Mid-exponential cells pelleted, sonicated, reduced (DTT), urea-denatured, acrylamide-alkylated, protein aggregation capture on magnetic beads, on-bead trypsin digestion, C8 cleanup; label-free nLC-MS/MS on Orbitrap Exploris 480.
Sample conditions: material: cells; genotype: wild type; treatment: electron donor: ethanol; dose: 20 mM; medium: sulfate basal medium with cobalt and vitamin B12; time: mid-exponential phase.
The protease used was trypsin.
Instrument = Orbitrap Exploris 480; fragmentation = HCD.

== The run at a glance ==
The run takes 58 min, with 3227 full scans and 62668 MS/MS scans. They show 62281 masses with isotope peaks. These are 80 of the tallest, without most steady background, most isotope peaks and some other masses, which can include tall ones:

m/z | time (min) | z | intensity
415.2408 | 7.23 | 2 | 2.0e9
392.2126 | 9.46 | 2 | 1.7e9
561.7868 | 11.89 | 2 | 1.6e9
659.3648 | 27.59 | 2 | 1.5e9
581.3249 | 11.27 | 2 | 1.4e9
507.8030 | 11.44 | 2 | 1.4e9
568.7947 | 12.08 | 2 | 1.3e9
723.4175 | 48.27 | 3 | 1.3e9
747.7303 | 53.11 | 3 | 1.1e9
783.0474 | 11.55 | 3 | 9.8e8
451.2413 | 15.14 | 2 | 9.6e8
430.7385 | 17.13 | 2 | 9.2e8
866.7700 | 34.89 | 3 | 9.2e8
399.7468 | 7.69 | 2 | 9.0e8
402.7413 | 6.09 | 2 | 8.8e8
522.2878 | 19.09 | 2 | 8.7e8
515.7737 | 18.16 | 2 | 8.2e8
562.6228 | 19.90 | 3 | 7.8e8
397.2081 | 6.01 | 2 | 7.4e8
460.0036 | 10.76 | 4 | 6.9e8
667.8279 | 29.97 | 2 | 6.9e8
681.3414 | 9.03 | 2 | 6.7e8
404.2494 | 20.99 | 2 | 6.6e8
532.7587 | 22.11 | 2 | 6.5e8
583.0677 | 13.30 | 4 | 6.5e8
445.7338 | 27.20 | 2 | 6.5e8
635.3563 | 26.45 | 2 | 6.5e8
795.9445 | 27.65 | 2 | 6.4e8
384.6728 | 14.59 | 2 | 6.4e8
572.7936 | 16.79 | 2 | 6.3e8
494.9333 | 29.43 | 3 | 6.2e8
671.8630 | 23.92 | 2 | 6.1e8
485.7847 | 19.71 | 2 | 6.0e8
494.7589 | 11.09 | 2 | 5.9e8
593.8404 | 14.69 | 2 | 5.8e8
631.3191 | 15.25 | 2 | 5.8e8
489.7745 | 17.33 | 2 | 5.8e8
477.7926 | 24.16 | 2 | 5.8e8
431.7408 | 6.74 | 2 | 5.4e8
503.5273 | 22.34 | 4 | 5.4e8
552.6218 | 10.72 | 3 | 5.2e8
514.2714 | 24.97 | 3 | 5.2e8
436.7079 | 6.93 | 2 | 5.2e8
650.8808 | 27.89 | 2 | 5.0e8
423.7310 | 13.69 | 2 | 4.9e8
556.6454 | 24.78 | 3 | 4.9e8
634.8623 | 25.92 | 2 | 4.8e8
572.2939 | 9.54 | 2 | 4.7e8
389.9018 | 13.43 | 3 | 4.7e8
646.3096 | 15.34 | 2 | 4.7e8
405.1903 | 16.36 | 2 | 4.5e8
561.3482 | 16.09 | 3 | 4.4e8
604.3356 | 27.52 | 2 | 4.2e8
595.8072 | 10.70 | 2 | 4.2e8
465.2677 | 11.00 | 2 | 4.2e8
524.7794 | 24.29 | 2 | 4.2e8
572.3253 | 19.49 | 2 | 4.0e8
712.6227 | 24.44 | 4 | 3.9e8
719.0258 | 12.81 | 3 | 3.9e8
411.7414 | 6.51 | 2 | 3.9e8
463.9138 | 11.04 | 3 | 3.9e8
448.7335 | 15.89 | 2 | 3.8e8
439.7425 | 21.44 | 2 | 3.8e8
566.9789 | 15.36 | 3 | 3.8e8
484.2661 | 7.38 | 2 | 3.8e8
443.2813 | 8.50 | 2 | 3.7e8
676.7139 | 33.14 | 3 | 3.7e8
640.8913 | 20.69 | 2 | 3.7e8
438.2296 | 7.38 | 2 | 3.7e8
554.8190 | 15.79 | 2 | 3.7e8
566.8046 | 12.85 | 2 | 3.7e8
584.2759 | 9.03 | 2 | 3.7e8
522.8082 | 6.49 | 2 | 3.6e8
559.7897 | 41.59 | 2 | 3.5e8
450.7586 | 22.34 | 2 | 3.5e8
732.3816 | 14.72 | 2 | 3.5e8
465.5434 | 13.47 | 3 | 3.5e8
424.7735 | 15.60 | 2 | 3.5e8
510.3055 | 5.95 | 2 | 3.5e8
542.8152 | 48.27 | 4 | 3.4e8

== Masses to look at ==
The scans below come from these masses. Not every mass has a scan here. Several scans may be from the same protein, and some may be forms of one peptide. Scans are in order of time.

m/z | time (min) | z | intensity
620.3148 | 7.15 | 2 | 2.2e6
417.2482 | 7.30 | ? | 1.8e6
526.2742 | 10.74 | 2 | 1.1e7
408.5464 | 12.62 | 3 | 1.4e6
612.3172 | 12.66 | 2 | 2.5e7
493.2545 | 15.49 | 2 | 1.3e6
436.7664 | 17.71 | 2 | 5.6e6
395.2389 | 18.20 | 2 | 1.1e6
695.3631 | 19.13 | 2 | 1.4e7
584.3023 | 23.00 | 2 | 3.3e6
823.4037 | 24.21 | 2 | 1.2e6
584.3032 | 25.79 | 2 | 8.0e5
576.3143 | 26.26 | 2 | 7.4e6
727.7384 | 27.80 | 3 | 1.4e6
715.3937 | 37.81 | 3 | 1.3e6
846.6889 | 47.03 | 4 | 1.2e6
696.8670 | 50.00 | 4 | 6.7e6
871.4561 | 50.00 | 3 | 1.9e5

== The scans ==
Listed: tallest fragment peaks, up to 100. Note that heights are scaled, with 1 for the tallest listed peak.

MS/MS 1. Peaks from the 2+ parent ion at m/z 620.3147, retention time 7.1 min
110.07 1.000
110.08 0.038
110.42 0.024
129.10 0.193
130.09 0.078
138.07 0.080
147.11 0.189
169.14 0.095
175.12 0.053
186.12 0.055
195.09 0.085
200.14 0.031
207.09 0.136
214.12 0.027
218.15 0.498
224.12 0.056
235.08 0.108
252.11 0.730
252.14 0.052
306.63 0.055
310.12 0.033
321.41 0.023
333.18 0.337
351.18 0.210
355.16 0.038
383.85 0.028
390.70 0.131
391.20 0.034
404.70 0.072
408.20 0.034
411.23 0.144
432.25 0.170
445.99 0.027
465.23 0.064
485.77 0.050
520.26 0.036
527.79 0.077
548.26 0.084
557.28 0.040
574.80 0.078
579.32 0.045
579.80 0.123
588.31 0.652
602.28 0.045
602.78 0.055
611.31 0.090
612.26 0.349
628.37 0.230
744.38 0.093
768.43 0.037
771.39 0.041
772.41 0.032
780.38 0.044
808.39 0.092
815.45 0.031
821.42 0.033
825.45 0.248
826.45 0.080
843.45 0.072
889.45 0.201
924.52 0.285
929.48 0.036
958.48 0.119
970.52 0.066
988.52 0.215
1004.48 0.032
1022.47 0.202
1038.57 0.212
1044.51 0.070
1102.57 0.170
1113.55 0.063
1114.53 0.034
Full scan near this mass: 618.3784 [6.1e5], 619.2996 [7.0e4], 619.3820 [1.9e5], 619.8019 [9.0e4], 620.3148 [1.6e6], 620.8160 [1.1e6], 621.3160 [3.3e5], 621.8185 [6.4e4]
First choice: HNVGGM[+15.9949]PVVDAK
Certainty: near certain
Matched peaks:
| m/z | ion |
|---|---|
| 147.11 | y1 |
| 218.15 | y2 |
| 333.18 | y3 |
| 432.25 | y4 |
| 628.37 | y6 |
| 889.45 | y9 |
| 988.52 | y10 |
| 1102.57 | y11 |
| 252.11 | b2 |
| 351.18 | b3 |
| 408.20 | b4 |
| 465.23 | b5 |
| 612.26 | b6 |
| 306.63 | b6 2+ |
| 355.16 | b7 2+ |
| 808.39 | b8 |
| 404.70 | b8 2+ |
| 1022.47 | b10 |
| 129.10 | y1-H2O |
| 130.09 | y1-NH3 |
| 200.14 | y2-H2O |
| 768.43 | y8-CH4SO |
| 825.45 | y9-CH4SO |
| 924.52 | y10-CH4SO |
| 970.52 | y10-H2O |
| 1038.57 | y11-CH4SO |
| 235.08 | b2-NH3 |
| 548.26 | b6-CH4SO |
| 744.38 | b8-CH4SO |
| 843.45 | b9-CH4SO |
| 958.48 | b10-CH4SO |
| 1004.48 | b10-H2O |
| 224.12 | a2 |
| 780.38 | a8 |
| 588.31 | precursor-CH4SO 2+ |
| 611.31 | precursor-H2O 2+ |
| 186.12 | int. NV-CO |
| 214.12 | int. NV |
| 411.23 | int. PVVD |
| 110.07 | imm. H |

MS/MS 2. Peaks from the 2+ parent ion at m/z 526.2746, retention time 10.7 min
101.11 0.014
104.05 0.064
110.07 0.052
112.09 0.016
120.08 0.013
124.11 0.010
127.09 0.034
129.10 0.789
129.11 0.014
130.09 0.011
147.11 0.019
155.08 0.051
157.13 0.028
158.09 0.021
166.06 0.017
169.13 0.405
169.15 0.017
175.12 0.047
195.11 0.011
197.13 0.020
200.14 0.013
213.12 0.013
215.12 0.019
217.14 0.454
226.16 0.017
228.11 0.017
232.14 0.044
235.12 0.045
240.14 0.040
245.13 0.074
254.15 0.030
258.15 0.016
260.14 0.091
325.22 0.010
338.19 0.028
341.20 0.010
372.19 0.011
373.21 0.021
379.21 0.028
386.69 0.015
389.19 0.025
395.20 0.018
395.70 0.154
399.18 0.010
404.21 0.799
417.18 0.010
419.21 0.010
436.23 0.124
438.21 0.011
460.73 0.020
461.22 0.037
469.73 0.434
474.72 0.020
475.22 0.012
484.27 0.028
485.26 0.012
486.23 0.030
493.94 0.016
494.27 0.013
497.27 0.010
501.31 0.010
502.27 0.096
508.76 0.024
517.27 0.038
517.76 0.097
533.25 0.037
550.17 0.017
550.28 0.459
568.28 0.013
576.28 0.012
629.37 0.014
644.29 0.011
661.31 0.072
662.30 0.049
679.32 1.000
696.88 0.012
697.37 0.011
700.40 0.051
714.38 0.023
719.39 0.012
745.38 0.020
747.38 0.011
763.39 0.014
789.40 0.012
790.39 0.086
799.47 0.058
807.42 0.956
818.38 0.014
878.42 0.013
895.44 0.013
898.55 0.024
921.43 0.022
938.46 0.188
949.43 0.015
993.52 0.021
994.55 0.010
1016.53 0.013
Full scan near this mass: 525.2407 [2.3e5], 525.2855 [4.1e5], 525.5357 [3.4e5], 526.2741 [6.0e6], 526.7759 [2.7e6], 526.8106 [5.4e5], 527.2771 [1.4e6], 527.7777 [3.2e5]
First choice: LMKENGFGR
Certainty: near certain
Matched peaks:
| m/z | ion |
|---|---|
| 175.12 | y1 |
| 232.14 | y2 |
| 379.21 | y3 |
| 436.23 | y4 |
| 550.28 | y5 |
| 679.32 | y6 |
| 807.42 | y7 |
| 404.21 | y7 2+ |
| 938.46 | y8 |
| 469.73 | y8 2+ |
| 245.13 | b2 |
| 502.27 | b4 |
| 158.09 | y1-NH3 |
| 419.21 | y4-NH3 |
| 533.25 | y5-NH3 |
| 661.31 | y6-H2O |
| 662.30 | y6-NH3 |
| 789.40 | y7-H2O |
| 790.39 | y7-NH3 |
| 395.20 | y7-H2O 2+ |
| 395.70 | y7-NH3 2+ |
| 921.43 | y8-NH3 |
| 460.73 | y8-H2O 2+ |
| 461.22 | y8-NH3 2+ |
| 217.14 | a2 |
| 517.76 | precursor-NH3 2+ |
| 240.14 | int. KE-H2O |
| 258.15 | int. KE |
| 260.14 | int. MK |
| 372.19 | int. KEN |
| 389.19 | int. MKE |
| 101.11 | imm. K |
| 104.05 | imm. M |
| 112.09 | imm. R-NH3 |
| 120.08 | imm. F |
| 129.11 | imm. R |

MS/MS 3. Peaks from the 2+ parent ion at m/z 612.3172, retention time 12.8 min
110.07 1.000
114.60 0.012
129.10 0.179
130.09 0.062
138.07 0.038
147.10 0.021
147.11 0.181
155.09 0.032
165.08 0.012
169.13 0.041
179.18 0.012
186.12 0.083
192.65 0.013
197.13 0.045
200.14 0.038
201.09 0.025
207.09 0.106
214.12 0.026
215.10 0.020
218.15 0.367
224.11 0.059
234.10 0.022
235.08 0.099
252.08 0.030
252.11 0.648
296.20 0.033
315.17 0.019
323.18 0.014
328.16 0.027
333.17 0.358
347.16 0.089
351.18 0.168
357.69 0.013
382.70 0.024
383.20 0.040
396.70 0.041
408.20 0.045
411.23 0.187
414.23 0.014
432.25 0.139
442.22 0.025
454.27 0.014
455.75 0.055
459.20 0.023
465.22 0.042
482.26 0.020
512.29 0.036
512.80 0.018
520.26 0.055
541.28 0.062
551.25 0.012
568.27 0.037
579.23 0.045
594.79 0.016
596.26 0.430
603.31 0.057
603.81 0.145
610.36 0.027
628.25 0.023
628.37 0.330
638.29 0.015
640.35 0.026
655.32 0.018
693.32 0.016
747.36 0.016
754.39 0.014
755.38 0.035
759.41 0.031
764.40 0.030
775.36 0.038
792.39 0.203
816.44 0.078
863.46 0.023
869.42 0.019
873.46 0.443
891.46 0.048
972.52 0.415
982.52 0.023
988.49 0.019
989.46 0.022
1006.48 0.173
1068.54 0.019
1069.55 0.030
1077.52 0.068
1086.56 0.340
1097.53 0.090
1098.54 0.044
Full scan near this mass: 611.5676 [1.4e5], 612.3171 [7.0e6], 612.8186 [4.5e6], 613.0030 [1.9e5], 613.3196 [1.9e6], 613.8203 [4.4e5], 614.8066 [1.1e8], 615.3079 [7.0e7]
Against scan 1, the neutral mass is about 16.00 Da lighter. Recurring here: scan 1's b2, b3, b4, b5, y1, y2, y4 and y6. Shifted by that mass, divided by the ion's charge: that scan's b6 to 596.26, b7 2+ to 347.16, b8 to 792.39, b8 2+ to 396.70, b10 to 1006.48.
First choice: HNVGGMPVVDAK
Certainty: near certain
Matched peaks:
| m/z | ion |
|---|---|
| 147.11 | y1 |
| 218.15 | y2 |
| 432.25 | y4 |
| 628.37 | y6 |
| 759.41 | y7 |
| 873.46 | y9 |
| 972.52 | y10 |
| 1086.56 | y11 |
| 252.11 | b2 |
| 351.18 | b3 |
| 408.20 | b4 |
| 465.22 | b5 |
| 596.26 | b6 |
| 693.32 | b7 |
| 347.16 | b7 2+ |
| 792.39 | b8 |
| 396.70 | b8 2+ |
| 891.46 | b9 |
| 1006.48 | b10 |
| 1077.52 | b11 |
| 129.10 | y1-H2O |
| 130.09 | y1-NH3 |
| 200.14 | y2-H2O |
| 315.17 | y3-H2O |
| 414.23 | y4-H2O |
| 610.36 | y6-H2O |
| 1069.55 | y11-NH3 |
| 234.10 | b2-H2O |
| 235.08 | b2-NH3 |
| 579.23 | b6-NH3 |
| 775.36 | b8-NH3 |
| 989.46 | b10-NH3 |
| 224.11 | a2 |
| 323.18 | a3 |
| 568.27 | a6 |
| 863.46 | a9 |
| 603.31 | precursor-H2O 2+ |
| 603.81 | precursor-NH3 2+ |
| 169.13 | int. PV-CO |
| 186.12 | int. NV-CO |
| 197.13 | int. PV |
| 214.12 | int. NV |
| 215.10 | int. VD |
| 296.20 | int. PVV |
| 328.16 | int. NVGG |
| 411.23 | int. PVVD |
| 482.26 | int. PVVDA |
| 110.07 | imm. H |

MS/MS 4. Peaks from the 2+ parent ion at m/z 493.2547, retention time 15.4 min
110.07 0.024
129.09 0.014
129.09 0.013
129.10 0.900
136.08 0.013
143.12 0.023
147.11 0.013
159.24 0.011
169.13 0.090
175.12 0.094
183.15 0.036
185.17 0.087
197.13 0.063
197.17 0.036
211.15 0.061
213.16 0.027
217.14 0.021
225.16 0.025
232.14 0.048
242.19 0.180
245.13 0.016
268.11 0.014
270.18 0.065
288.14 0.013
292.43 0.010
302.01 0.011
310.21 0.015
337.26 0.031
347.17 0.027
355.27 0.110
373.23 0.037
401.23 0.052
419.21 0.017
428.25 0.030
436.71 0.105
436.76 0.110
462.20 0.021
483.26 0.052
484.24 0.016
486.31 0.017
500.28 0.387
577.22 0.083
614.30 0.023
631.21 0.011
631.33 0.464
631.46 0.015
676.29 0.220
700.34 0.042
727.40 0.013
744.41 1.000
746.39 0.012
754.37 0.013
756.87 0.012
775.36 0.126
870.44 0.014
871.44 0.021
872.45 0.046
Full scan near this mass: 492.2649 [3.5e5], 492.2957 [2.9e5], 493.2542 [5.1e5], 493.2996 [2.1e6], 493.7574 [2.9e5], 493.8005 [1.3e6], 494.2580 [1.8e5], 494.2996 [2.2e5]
First choice: LPVVDDDGR
Certainty: near certain
Matched peaks:
| m/z | ion |
|---|---|
| 175.12 | y1 |
| 232.14 | y2 |
| 347.17 | y3 |
| 462.20 | y4 |
| 577.22 | y5 |
| 676.29 | y6 |
| 775.36 | y7 |
| 436.71 | y8 2+ |
| 211.15 | b2 |
| 310.21 | b3 |
| 754.37 | b7 |
| 183.15 | a2 |
| 484.24 | precursor-H2O 2+ |

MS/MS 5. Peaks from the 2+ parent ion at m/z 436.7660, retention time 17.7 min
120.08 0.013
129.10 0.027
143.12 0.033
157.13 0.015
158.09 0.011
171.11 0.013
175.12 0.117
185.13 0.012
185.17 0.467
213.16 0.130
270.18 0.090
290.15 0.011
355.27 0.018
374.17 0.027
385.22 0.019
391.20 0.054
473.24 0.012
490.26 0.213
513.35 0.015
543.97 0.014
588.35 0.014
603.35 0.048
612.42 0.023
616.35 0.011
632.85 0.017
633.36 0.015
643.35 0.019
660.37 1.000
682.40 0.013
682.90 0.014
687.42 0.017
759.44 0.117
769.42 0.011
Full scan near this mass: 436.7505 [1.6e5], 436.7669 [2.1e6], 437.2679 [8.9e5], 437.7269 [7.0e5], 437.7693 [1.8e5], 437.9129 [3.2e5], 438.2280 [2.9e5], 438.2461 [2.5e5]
First choice: LVGIVTDR
Certainty: near certain
Matched peaks:
| m/z | ion |
|---|---|
| 175.12 | y1 |
| 290.15 | y2 |
| 391.20 | y3 |
| 490.26 | y4 |
| 603.35 | y5 |
| 660.37 | y6 |
| 759.44 | y7 |
| 213.16 | b2 |
| 270.18 | b3 |
| 158.09 | y1-NH3 |
| 374.17 | y3-NH3 |
| 473.24 | y4-NH3 |
| 643.35 | y6-NH3 |
| 185.17 | a2 |
| 143.12 | int. GI-CO |
| 171.11 | int. GI |

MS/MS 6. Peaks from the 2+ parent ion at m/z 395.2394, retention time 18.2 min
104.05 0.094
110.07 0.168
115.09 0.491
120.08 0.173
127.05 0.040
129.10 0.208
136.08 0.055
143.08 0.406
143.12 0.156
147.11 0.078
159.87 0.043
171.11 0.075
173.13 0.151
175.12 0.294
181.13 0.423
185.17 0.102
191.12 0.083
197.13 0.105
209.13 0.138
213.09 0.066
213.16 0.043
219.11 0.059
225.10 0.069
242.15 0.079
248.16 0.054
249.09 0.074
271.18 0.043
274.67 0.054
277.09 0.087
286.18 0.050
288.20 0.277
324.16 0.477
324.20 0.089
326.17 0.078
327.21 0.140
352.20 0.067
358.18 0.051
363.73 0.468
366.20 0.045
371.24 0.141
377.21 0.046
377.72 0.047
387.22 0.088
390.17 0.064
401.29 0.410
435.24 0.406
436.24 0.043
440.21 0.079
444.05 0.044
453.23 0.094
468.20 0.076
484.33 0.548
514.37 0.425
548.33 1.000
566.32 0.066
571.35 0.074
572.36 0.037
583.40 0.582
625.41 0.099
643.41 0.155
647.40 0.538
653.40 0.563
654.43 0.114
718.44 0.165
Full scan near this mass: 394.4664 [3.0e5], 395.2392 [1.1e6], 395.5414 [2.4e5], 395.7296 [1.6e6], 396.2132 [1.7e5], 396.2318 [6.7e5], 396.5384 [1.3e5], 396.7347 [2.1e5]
First choice: AAVLM[+15.9949]LR
Certainty: near certain
Matched peaks:
| m/z | ion |
|---|---|
| 175.12 | y1 |
| 288.20 | y2 |
| 435.24 | y3 |
| 548.33 | y4 |
| 274.67 | y4 2+ |
| 647.40 | y5 |
| 324.20 | y5 2+ |
| 718.44 | y6 |
| 143.08 | b2 |
| 242.15 | b3 |
| 271.18 | y2-NH3 |
| 371.24 | y3-CH4SO |
| 484.33 | y4-CH4SO |
| 583.40 | y5-CH4SO |
| 654.43 | y6-CH4SO |
| 115.09 | a2 |
| 104.05 | imm. M |

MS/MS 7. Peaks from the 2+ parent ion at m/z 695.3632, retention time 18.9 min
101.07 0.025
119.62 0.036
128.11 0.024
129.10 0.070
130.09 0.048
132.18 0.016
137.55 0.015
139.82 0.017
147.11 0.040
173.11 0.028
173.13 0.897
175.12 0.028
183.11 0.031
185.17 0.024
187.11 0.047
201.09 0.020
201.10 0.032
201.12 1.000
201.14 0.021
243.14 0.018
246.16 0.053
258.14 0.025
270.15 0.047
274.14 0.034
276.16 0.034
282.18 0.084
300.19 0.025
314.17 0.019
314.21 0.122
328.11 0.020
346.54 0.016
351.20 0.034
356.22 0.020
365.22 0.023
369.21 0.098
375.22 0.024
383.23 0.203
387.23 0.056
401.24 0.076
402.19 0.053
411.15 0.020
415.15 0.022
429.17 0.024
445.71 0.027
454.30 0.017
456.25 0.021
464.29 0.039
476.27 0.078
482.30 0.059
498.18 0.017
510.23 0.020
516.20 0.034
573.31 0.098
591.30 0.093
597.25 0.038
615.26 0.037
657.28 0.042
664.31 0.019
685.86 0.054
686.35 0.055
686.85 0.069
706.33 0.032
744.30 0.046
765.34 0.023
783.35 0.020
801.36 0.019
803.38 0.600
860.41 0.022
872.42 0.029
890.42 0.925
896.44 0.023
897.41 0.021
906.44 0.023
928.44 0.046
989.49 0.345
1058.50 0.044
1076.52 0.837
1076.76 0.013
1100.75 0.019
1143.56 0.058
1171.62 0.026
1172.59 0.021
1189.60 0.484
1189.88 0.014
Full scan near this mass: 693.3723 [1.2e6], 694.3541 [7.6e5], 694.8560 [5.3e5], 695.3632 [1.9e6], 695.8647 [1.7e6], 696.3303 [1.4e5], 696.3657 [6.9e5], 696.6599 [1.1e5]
First choice: TVISVSPDDTVEK
Certainty: near certain
Matched peaks:
| m/z | ion |
|---|---|
| 147.11 | y1 |
| 276.16 | y2 |
| 375.22 | y3 |
| 476.27 | y4 |
| 591.30 | y5 |
| 706.33 | y6 |
| 803.38 | y7 |
| 402.19 | y7 2+ |
| 890.42 | y8 |
| 445.71 | y8 2+ |
| 989.49 | y9 |
| 1076.52 | y10 |
| 1189.60 | y11 |
| 201.12 | b2 |
| 314.21 | b3 |
| 401.24 | b4 |
| 129.10 | y1-H2O |
| 130.09 | y1-NH3 |
| 258.14 | y2-H2O |
| 1058.50 | y10-H2O |
| 1172.59 | y11-NH3 |
| 183.11 | b2-H2O |
| 383.23 | b4-H2O |
| 482.30 | b5-H2O |
| 896.44 | b9-H2O |
| 173.13 | a2 |
| 686.35 | precursor-H2O 2+ |
| 686.85 | precursor-NH3 2+ |
| 187.11 | int. SV |
| 274.14 | int. SVS |
| 282.18 | int. VIS-H2O |
| 300.19 | int. VIS |
| 387.23 | int. ISVS |
| 415.15 | int. SPDD |
| 429.17 | int. PDDT |
| 657.28 | int. PDDTVE |

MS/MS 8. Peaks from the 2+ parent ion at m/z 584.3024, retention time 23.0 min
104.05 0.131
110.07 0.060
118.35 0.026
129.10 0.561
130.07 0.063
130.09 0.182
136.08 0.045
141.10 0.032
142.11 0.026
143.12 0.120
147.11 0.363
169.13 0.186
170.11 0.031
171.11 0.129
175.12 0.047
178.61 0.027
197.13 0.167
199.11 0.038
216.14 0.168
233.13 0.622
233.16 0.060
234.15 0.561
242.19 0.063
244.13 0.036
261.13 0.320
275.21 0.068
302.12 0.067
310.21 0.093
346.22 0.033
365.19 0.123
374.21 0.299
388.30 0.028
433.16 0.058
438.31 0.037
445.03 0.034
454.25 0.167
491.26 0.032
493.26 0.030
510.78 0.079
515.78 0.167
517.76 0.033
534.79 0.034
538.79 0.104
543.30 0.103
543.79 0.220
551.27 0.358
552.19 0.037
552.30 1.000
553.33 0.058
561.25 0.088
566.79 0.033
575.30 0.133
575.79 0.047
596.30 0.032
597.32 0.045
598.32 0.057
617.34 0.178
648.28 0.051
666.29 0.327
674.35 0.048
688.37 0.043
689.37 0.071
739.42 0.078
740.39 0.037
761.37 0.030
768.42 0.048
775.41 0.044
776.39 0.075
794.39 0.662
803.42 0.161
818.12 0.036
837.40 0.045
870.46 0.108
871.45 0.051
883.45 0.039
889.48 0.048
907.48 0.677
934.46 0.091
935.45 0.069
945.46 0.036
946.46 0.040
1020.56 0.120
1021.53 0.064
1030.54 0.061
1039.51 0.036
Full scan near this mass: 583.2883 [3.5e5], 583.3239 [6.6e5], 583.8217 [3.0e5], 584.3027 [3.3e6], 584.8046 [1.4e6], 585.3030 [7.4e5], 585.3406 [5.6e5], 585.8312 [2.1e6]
First choice: M[+15.9949]LIKDWMSK
Certainty: near certain
Matched peaks:
| m/z | ion |
|---|---|
| 147.11 | y1 |
| 234.15 | y2 |
| 365.19 | y3 |
| 551.27 | y4 |
| 666.29 | y5 |
| 794.39 | y6 |
| 907.48 | y7 |
| 454.25 | y7 2+ |
| 1020.56 | y8 |
| 510.78 | y8 2+ |
| 261.13 | b2 |
| 374.21 | b3 |
| 617.34 | b5 |
| 803.42 | b6 |
| 934.46 | b7 |
| 129.10 | y1-H2O |
| 130.09 | y1-NH3 |
| 216.14 | y2-H2O |
| 648.28 | y5-H2O |
| 776.39 | y6-H2O |
| 197.13 | b2-CH4SO |
| 310.21 | b3-CH4SO |
| 438.31 | b4-CH4SO |
| 739.42 | b6-CH4SO |
| 870.46 | b7-CH4SO |
| 233.13 | a2 |
| 346.22 | a3 |
| 552.30 | precursor-CH4SO 2+ |
| 575.30 | precursor-H2O 2+ |
| 575.79 | precursor-NH3 2+ |
| 242.19 | int. IK |
| 244.13 | int. KD |
| 302.12 | int. DW |
| 543.30 | int. IKDW |
| 561.25 | int. KDWM |
| 104.05 | imm. M |

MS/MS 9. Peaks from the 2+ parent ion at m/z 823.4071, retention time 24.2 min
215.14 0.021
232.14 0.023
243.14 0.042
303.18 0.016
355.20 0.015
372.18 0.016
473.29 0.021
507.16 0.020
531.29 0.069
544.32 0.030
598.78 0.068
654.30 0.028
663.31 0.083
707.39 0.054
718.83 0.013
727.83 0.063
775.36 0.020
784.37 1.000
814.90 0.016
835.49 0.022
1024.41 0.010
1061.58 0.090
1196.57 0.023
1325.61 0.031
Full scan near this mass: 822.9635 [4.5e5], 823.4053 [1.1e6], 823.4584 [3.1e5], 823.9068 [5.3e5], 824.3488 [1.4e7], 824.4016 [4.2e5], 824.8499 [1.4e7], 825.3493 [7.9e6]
First choice: ENGFGRLPVVDDDGR
Certainty: toss-up
Matched peaks:
| m/z | ion |
|---|---|
| 232.14 | y2 |
| 775.36 | y7 |
| 727.83 | b14-NH3 2+ |
| 814.90 | precursor-NH3 2+ |

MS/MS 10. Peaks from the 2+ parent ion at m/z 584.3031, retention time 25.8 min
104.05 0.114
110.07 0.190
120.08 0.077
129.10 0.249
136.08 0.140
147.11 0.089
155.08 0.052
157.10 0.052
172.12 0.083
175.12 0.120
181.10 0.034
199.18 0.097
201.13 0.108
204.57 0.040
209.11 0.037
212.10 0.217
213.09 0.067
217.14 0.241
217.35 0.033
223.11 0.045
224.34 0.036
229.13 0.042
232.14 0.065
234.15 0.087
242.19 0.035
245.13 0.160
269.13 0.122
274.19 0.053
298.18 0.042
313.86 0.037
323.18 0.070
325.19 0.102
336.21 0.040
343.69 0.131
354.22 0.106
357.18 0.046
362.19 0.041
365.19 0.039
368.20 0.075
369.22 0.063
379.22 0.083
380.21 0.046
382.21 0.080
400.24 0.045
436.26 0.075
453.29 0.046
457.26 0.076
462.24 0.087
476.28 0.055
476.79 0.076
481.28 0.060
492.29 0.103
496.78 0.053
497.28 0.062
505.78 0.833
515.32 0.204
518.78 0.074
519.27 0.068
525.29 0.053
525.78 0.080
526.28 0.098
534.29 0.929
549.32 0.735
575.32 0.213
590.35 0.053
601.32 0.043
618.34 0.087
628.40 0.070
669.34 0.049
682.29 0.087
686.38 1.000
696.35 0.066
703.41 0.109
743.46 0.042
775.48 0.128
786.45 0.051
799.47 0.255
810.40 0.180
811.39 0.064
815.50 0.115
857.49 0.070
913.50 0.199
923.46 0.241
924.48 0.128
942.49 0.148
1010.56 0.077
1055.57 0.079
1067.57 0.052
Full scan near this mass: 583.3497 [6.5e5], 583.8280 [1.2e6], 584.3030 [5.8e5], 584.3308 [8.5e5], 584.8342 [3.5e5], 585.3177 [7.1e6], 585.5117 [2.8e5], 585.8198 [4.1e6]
First choice: MLIKDWM[+15.9949]SK
Certainty: very likely
Matched peaks:
| m/z | ion |
|---|---|
| 147.11 | y1 |
| 234.15 | y2 |
| 682.29 | y5 |
| 810.40 | y6 |
| 923.46 | y7 |
| 462.24 | y7 2+ |
| 518.78 | y8 2+ |
| 245.13 | b2 |
| 129.10 | y1-H2O |
| 217.14 | a2 |
| 104.05 | imm. M |

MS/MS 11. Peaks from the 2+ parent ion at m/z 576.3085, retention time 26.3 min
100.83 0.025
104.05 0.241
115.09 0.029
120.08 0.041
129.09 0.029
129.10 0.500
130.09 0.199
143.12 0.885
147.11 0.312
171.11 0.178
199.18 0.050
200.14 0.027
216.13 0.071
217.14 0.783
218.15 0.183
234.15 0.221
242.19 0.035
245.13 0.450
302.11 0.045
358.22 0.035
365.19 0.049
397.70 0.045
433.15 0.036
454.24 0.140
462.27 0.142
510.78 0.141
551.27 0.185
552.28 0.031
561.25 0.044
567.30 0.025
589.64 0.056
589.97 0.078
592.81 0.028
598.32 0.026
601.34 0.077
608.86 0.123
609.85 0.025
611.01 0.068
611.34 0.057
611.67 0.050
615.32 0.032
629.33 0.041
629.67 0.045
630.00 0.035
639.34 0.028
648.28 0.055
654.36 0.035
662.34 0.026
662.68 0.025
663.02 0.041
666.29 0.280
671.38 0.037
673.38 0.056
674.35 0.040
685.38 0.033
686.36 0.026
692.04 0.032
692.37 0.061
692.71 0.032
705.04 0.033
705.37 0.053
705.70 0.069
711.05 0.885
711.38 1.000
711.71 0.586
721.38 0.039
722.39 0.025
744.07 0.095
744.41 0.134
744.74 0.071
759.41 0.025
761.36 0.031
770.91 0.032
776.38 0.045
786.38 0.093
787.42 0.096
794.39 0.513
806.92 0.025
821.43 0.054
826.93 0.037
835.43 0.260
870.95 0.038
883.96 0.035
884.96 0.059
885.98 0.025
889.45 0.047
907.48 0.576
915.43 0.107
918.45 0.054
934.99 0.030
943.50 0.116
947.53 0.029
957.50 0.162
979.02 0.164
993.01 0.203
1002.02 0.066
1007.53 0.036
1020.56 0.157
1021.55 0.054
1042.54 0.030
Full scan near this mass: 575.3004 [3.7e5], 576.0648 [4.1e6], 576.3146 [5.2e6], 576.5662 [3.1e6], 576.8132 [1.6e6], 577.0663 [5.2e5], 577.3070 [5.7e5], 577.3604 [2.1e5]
Compared with scan 8, this peptide measures about 15.99 Da lighter. The peaks in common include scan 8's y3, y4, y5, y6, y7, y7 2+, y8 and y8 2+. Shifted by that mass: scan 8's b2 to 245.13, b3 to 358.22, b5 to 601.34, b6 to 787.42, b7 to 918.45.
First choice: MLIKDWMSK
Certainty: very likely
Matched peaks:
| m/z | ion |
|---|---|
| 147.11 | y1 |
| 234.15 | y2 |
| 365.19 | y3 |
| 551.27 | y4 |
| 666.29 | y5 |
| 794.39 | y6 |
| 397.70 | y6 2+ |
| 907.48 | y7 |
| 454.24 | y7 2+ |
| 1020.56 | y8 |
| 510.78 | y8 2+ |
| 245.13 | b2 |
| 358.22 | b3 |
| 601.34 | b5 |
| 787.42 | b6 |
| 918.45 | b7 |
| 129.10 | y1-H2O |
| 130.09 | y1-NH3 |
| 216.13 | y2-H2O |
| 648.28 | y5-H2O |
| 776.38 | y6-H2O |
| 217.14 | a2 |
| 567.30 | precursor-H2O 2+ |
| 433.15 | int. DWM |
| 561.25 | int. KDWM |
| 104.05 | imm. M |

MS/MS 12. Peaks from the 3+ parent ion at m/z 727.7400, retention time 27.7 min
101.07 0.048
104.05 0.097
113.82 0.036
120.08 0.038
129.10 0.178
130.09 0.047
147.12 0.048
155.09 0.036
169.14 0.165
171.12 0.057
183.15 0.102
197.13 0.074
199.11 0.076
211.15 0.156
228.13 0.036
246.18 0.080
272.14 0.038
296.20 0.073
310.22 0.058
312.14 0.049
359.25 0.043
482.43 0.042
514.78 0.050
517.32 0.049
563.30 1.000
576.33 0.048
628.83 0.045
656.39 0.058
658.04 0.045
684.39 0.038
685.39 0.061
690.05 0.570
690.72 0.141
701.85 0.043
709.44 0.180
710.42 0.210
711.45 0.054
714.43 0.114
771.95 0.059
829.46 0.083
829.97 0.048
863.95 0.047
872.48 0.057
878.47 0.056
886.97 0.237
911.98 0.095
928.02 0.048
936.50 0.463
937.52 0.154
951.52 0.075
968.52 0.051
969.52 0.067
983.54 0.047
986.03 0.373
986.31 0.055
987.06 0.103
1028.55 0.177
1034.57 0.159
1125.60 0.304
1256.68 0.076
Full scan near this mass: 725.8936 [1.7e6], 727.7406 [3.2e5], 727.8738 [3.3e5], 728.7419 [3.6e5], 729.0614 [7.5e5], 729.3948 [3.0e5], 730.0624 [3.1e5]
Against scan 4, this peptide measures about 1195.70 Da heavier. Recurring here: scan 4's b2 and b3. Moved by the same mass, divided by the ion's charge: scan 4's y8 2+ to 1034.57 (y19 2+ here).
First choice: LPVVDDDGRLVGIVTDRDVK
Certainty: very likely
Matched peaks:
| m/z | ion |
|---|---|
| 147.12 | y1 |
| 246.18 | y2 |
| 517.32 | y4 |
| 714.43 | y13 2+ |
| 771.95 | y14 2+ |
| 829.46 | y15 2+ |
| 886.97 | y16 2+ |
| 936.50 | y17 2+ |
| 986.03 | y18 2+ |
| 1034.57 | y19 2+ |
| 690.05 | y19 3+ |
| 211.15 | b2 |
| 310.22 | b3 |
| 968.52 | b18 2+ |
| 129.10 | y1-H2O |
| 130.09 | y1-NH3 |
| 878.47 | y16-NH3 2+ |
| 183.15 | a2 |
| 296.20 | int. PVV |

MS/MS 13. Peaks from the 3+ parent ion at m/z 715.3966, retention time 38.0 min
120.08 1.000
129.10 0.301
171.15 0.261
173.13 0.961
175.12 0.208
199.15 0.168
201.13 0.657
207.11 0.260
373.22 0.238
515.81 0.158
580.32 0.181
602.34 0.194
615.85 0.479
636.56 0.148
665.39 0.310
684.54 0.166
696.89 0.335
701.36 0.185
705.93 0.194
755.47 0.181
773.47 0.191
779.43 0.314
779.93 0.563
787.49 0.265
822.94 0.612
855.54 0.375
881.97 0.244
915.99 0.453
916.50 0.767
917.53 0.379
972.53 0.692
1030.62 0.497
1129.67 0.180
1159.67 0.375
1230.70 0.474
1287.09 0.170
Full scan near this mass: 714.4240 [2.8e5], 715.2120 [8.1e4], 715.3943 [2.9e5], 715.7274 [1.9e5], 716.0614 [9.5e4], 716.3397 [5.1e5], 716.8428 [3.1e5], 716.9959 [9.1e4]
Against scan 7, this peptide measures about 754.46 Da heavier. The peaks in common include that scan's b2. Moved by the same mass, divided by the ion's charge: that scan's y2 to 1030.62 (y9 here), y3 to 1129.67 (y10 here), y7 2+ to 779.43 (y14 2+ here), y8 2+ to 822.94 (y15 2+ here).
First choice: TVISVSPDDTVEKAAVLMLR
Certainty: very likely
Matched peaks:
| m/z | ion |
|---|---|
| 175.12 | y1 |
| 773.47 | y7 |
| 1030.62 | y9 |
| 515.81 | y9 2+ |
| 1129.67 | y10 |
| 1230.70 | y11 |
| 615.85 | y11 2+ |
| 779.43 | y14 2+ |
| 822.94 | y15 2+ |
| 915.99 | y17 2+ |
| 972.53 | y18 2+ |
| 201.13 | b2 |
| 173.13 | a2 |
| 779.93 | y14 2+ isotope |

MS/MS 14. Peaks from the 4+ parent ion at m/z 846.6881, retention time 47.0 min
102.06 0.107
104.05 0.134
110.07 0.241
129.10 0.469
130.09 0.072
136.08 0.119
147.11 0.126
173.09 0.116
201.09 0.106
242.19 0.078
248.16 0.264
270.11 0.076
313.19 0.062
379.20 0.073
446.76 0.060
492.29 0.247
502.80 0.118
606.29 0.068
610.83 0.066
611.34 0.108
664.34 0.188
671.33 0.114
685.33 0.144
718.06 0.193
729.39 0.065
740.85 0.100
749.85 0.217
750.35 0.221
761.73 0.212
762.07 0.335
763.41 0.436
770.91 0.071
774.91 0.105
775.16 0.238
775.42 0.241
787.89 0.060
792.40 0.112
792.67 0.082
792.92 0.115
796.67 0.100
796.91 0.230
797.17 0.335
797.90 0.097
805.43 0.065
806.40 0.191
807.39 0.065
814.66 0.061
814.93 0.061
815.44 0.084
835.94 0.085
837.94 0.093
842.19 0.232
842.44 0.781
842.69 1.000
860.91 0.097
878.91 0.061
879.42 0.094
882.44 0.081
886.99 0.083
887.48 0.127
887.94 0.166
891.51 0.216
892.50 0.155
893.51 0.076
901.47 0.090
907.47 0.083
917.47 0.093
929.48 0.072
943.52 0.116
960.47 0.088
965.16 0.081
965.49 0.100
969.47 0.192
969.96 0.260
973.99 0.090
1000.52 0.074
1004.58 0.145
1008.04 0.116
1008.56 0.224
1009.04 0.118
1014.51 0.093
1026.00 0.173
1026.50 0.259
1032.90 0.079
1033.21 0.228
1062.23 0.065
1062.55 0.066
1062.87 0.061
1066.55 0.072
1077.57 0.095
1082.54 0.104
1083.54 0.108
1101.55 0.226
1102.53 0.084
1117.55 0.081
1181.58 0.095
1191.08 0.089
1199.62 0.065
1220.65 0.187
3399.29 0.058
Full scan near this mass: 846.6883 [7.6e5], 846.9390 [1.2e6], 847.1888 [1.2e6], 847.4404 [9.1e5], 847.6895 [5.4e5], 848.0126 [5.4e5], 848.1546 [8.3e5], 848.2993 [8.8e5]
First choice: EASPSKATTLDMHELYYLLSEIKVGDIMTK
Certainty: near certain
Matched peaks:
| m/z | ion |
|---|---|
| 147.11 | y1 |
| 248.16 | y2 |
| 379.20 | y3 |
| 492.29 | y4 |
| 664.34 | y6 |
| 763.41 | y7 |
| 891.51 | y8 |
| 1004.58 | y9 |
| 502.80 | y9 2+ |
| 1220.65 | y11 |
| 610.83 | y11 2+ |
| 886.99 | y15 2+ |
| 943.52 | y16 2+ |
| 1008.04 | y17 2+ |
| 718.06 | y18 3+ |
| 761.73 | y19 3+ |
| 1199.62 | y20 2+ |
| 1000.52 | y26 3+ |
| 774.91 | y27 4+ |
| 796.67 | y28 4+ |
| 201.09 | b2 |
| 671.33 | b7 |
| 1101.55 | b11 |
| 685.33 | b13 2+ |
| 749.85 | b14 2+ |
| 806.40 | b15 2+ |
| 969.47 | b17 2+ |
| 1026.00 | b18 2+ |
| 1082.54 | b19 2+ |
| 907.47 | b24 3+ |
| 129.10 | y1-H2O |
| 130.09 | y1-NH3 |
| 1191.08 | y20-NH3 2+ |
| 270.11 | b3-H2O |
| 1083.54 | b11-H2O |
| 740.85 | b14-H2O 2+ |
| 878.91 | b16-H2O 2+ |
| 879.42 | b16-NH3 2+ |
| 960.47 | b17-H2O 2+ |
| 1117.55 | b20-NH3 2+ |
| 1181.58 | b21-H2O 2+ |
| 102.06 | a1 |
| 173.09 | a2 |
| 842.19 | precursor-H2O 4+ |
| 842.44 | precursor-NH3 4+ |
| 242.19 | int. IK |
| 313.19 | int. PSK |
| 104.05 | imm. M |
| 110.07 | imm. H |
| 136.08 | imm. Y |
| 750.35 | b14 2+ isotope |
| 762.07 | y19 3+ isotope |
| 775.16 | y27 4+ isotope |
| 775.42 | y27 4+ 2nd isotope |
| 796.91 | y28 4+ isotope |
| 842.69 | precursor-NH3 4+ isotope |
| 969.96 | b17 2+ isotope |
| 1026.50 | b18 2+ isotope |

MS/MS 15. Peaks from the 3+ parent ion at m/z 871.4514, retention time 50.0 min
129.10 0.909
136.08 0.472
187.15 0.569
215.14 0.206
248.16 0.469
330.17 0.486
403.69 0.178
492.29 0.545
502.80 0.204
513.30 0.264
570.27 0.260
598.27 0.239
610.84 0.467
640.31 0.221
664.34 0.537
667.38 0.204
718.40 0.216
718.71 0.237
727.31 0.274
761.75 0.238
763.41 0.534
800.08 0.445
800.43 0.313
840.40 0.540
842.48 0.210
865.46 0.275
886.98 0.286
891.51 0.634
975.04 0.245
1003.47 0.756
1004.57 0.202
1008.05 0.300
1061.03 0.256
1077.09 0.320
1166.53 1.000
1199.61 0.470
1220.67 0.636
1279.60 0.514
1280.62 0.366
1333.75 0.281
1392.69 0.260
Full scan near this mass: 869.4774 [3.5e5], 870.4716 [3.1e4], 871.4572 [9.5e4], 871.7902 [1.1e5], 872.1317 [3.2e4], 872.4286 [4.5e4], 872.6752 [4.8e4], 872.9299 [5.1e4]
Relative to scan 14, this peptide measures about 771.39 Da lighter. Recurring here: scan 14's y8, y9, y9 2+, y11, y11 2+, y15 2+, y17 2+ and y20 2+. Moved by the same mass, divided by the ion's charge: that scan's b18 2+ to 640.31 (b10 2+ here).
First choice: TLDMHELYYLLSEIKVGDIMTK
Certainty: near certain
Matched peaks:
| m/z | ion |
|---|---|
| 248.16 | y2 |
| 492.29 | y4 |
| 664.34 | y6 |
| 763.41 | y7 |
| 891.51 | y8 |
| 1004.57 | y9 |
| 502.80 | y9 2+ |
| 1220.67 | y11 |
| 610.84 | y11 2+ |
| 1333.75 | y12 |
| 667.38 | y12 2+ |
| 886.98 | y15 2+ |
| 1008.05 | y17 2+ |
| 1199.61 | y20 2+ |
| 800.08 | y20 3+ |
| 215.14 | b2 |
| 330.17 | b3 |
| 598.27 | b5 |
| 727.31 | b6 |
| 840.40 | b7 |
| 1003.47 | b8 |
| 1166.53 | b9 |
| 1279.60 | b10 |
| 640.31 | b10 2+ |
| 1392.69 | b11 |
| 1061.03 | b18 2+ |
| 129.10 | y1-H2O |
| 187.15 | a2 |
| 570.27 | a5 |
| 865.46 | precursor-H2O 3+ |
| 136.08 | imm. Y |

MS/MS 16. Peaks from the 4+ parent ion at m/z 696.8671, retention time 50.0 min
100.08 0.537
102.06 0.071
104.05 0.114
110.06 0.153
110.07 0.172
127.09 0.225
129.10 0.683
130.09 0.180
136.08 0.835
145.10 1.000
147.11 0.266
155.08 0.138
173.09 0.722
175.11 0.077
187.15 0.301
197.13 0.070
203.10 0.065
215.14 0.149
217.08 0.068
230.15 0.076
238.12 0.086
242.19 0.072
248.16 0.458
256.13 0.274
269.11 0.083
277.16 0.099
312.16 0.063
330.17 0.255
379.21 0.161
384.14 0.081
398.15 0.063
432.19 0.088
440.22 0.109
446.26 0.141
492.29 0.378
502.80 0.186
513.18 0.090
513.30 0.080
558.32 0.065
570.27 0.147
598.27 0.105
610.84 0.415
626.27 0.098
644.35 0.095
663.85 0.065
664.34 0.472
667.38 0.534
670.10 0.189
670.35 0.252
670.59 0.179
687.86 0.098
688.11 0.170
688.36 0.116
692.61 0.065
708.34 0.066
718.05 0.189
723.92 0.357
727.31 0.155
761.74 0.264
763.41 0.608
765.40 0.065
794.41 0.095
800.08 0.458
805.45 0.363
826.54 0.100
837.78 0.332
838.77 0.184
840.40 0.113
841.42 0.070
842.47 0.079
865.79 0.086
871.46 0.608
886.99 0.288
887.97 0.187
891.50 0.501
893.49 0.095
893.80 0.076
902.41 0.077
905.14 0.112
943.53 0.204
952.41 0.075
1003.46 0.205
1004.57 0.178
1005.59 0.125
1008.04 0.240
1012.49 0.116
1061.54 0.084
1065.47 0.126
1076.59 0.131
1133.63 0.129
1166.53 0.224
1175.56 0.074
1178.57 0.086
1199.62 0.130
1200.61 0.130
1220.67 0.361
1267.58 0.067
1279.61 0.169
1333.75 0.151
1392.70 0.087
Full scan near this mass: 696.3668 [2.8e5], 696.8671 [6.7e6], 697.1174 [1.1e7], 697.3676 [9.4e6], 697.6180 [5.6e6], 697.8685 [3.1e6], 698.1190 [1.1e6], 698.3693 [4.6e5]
Relative to scan 15, this peptide measures about 172.11 Da heavier. The two peak together, so the shorter may have broken off the longer in the ion source. Shared peaks include that scan's y11, y11 2+, y12, y12 2+, y15 2+, y17 2+, y20 2+ and y20 3+. Moved by the same mass: scan 15's b7 to 1012.49 (b9 here), b8 to 1175.56 (b10 here).
First choice: ATTLDMHELYYLLSEIKVGDIMTK
Certainty: near certain
Matched peaks:
| m/z | ion |
|---|---|
| 147.11 | y1 |
| 248.16 | y2 |
| 379.21 | y3 |
| 492.29 | y4 |
| 664.34 | y6 |
| 763.41 | y7 |
| 891.50 | y8 |
| 446.26 | y8 2+ |
| 502.80 | y9 2+ |
| 1133.63 | y10 |
| 1220.67 | y11 |
| 610.84 | y11 2+ |
| 1333.75 | y12 |
| 667.38 | y12 2+ |
| 723.92 | y13 2+ |
| 805.45 | y14 2+ |
| 886.99 | y15 2+ |
| 943.53 | y16 2+ |
| 1008.04 | y17 2+ |
| 1076.59 | y18 2+ |
| 718.05 | y18 3+ |
| 761.74 | y19 3+ |
| 1199.62 | y20 2+ |
| 800.08 | y20 3+ |
| 837.78 | y21 3+ |
| 871.46 | y22 3+ |
| 905.14 | y23 3+ |
| 173.09 | b2 |
| 1012.49 | b9 |
| 1175.56 | b10 |
| 129.10 | y1-H2O |
| 130.09 | y1-NH3 |
| 230.15 | y2-H2O |
| 558.32 | y10-H2O 2+ |
| 155.08 | b2-H2O |
| 256.13 | b3-H2O |
| 145.10 | a2 |
| 692.61 | precursor-NH3 4+ |
| 175.11 | int. TT-CO |
| 187.15 | int. TL-CO |
| 197.13 | int. TL-H2O |
| 203.10 | int. TT |
| 215.14 | int. TL |
| 217.08 | int. SE |
| 242.19 | int. IK |
| 269.11 | int. MH |
| 277.16 | int. LY |
| 312.16 | int. TLD-H2O |
| 330.17 | int. TLD |
| 384.14 | int. DMH |
| 398.15 | int. MHE |
| 440.22 | int. LYY |
| 513.18 | int. DMHE |
| 102.06 | imm. E |
| 104.05 | imm. M |
| 110.07 | imm. H |
| 136.08 | imm. Y |

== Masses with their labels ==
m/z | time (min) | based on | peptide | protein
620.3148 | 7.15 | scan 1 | HNVGGM[+15.9949]PVVDAK | CBS domain-containing protein (A0A4P6HHV2)
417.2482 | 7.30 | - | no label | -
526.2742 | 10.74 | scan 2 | LMKENGFGR | CBS domain-containing protein (A0A4P6HHV2)
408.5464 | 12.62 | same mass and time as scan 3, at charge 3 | HNVGGMPVVDAK | CBS domain-containing protein (A0A4P6HHV2)
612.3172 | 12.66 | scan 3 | HNVGGMPVVDAK | CBS domain-containing protein (A0A4P6HHV2)
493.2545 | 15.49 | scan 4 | LPVVDDDGR | CBS domain-containing protein (A0A4P6HHV2)
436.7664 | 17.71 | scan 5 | LVGIVTDR | CBS domain-containing protein (A0A4P6HHV2)
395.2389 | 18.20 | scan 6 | AAVLM[+15.9949]LR | CBS domain-containing protein (A0A4P6HHV2)
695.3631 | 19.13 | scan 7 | TVISVSPDDTVEK | CBS domain-containing protein (A0A4P6HHV2)
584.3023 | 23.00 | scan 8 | M[+15.9949]LIKDWMSK | CBS domain-containing protein (A0A4P6HHV2)
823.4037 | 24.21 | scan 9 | ENGFGRLPVVDDDGR (uncertain) | CBS domain-containing protein (A0A4P6HHV2), if the peptide is right
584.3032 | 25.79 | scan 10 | MLIKDWM[+15.9949]SK | CBS domain-containing protein (A0A4P6HHV2)
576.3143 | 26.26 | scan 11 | MLIKDWMSK | CBS domain-containing protein (A0A4P6HHV2)
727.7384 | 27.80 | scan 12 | LPVVDDDGRLVGIVTDRDVK | CBS domain-containing protein (A0A4P6HHV2)
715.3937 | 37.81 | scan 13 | TVISVSPDDTVEKAAVLMLR | CBS domain-containing protein (A0A4P6HHV2)
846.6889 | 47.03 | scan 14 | EASPSKATTLDMHELYYLLSEIKVGDIMTK | CBS domain-containing protein (A0A4P6HHV2)
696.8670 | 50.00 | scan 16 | ATTLDMHELYYLLSEIKVGDIMTK | CBS domain-containing protein (A0A4P6HHV2)
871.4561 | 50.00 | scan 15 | TLDMHELYYLLSEIKVGDIMTK | CBS domain-containing protein (A0A4P6HHV2)

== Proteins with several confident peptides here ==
- Scans 1, 2, 3, 4, 5, 6, 7, 8, 10, 11, 12, 13, 14, 15 and 16: 12 peptides of CBS domain-containing protein (C3Y92_01935, A0A4P6HHV2, Solidesulfovibrio carbinolicus). These scans cover residues 1-9 and 26-116 of its 220 residues. Scan 9 may belong here too.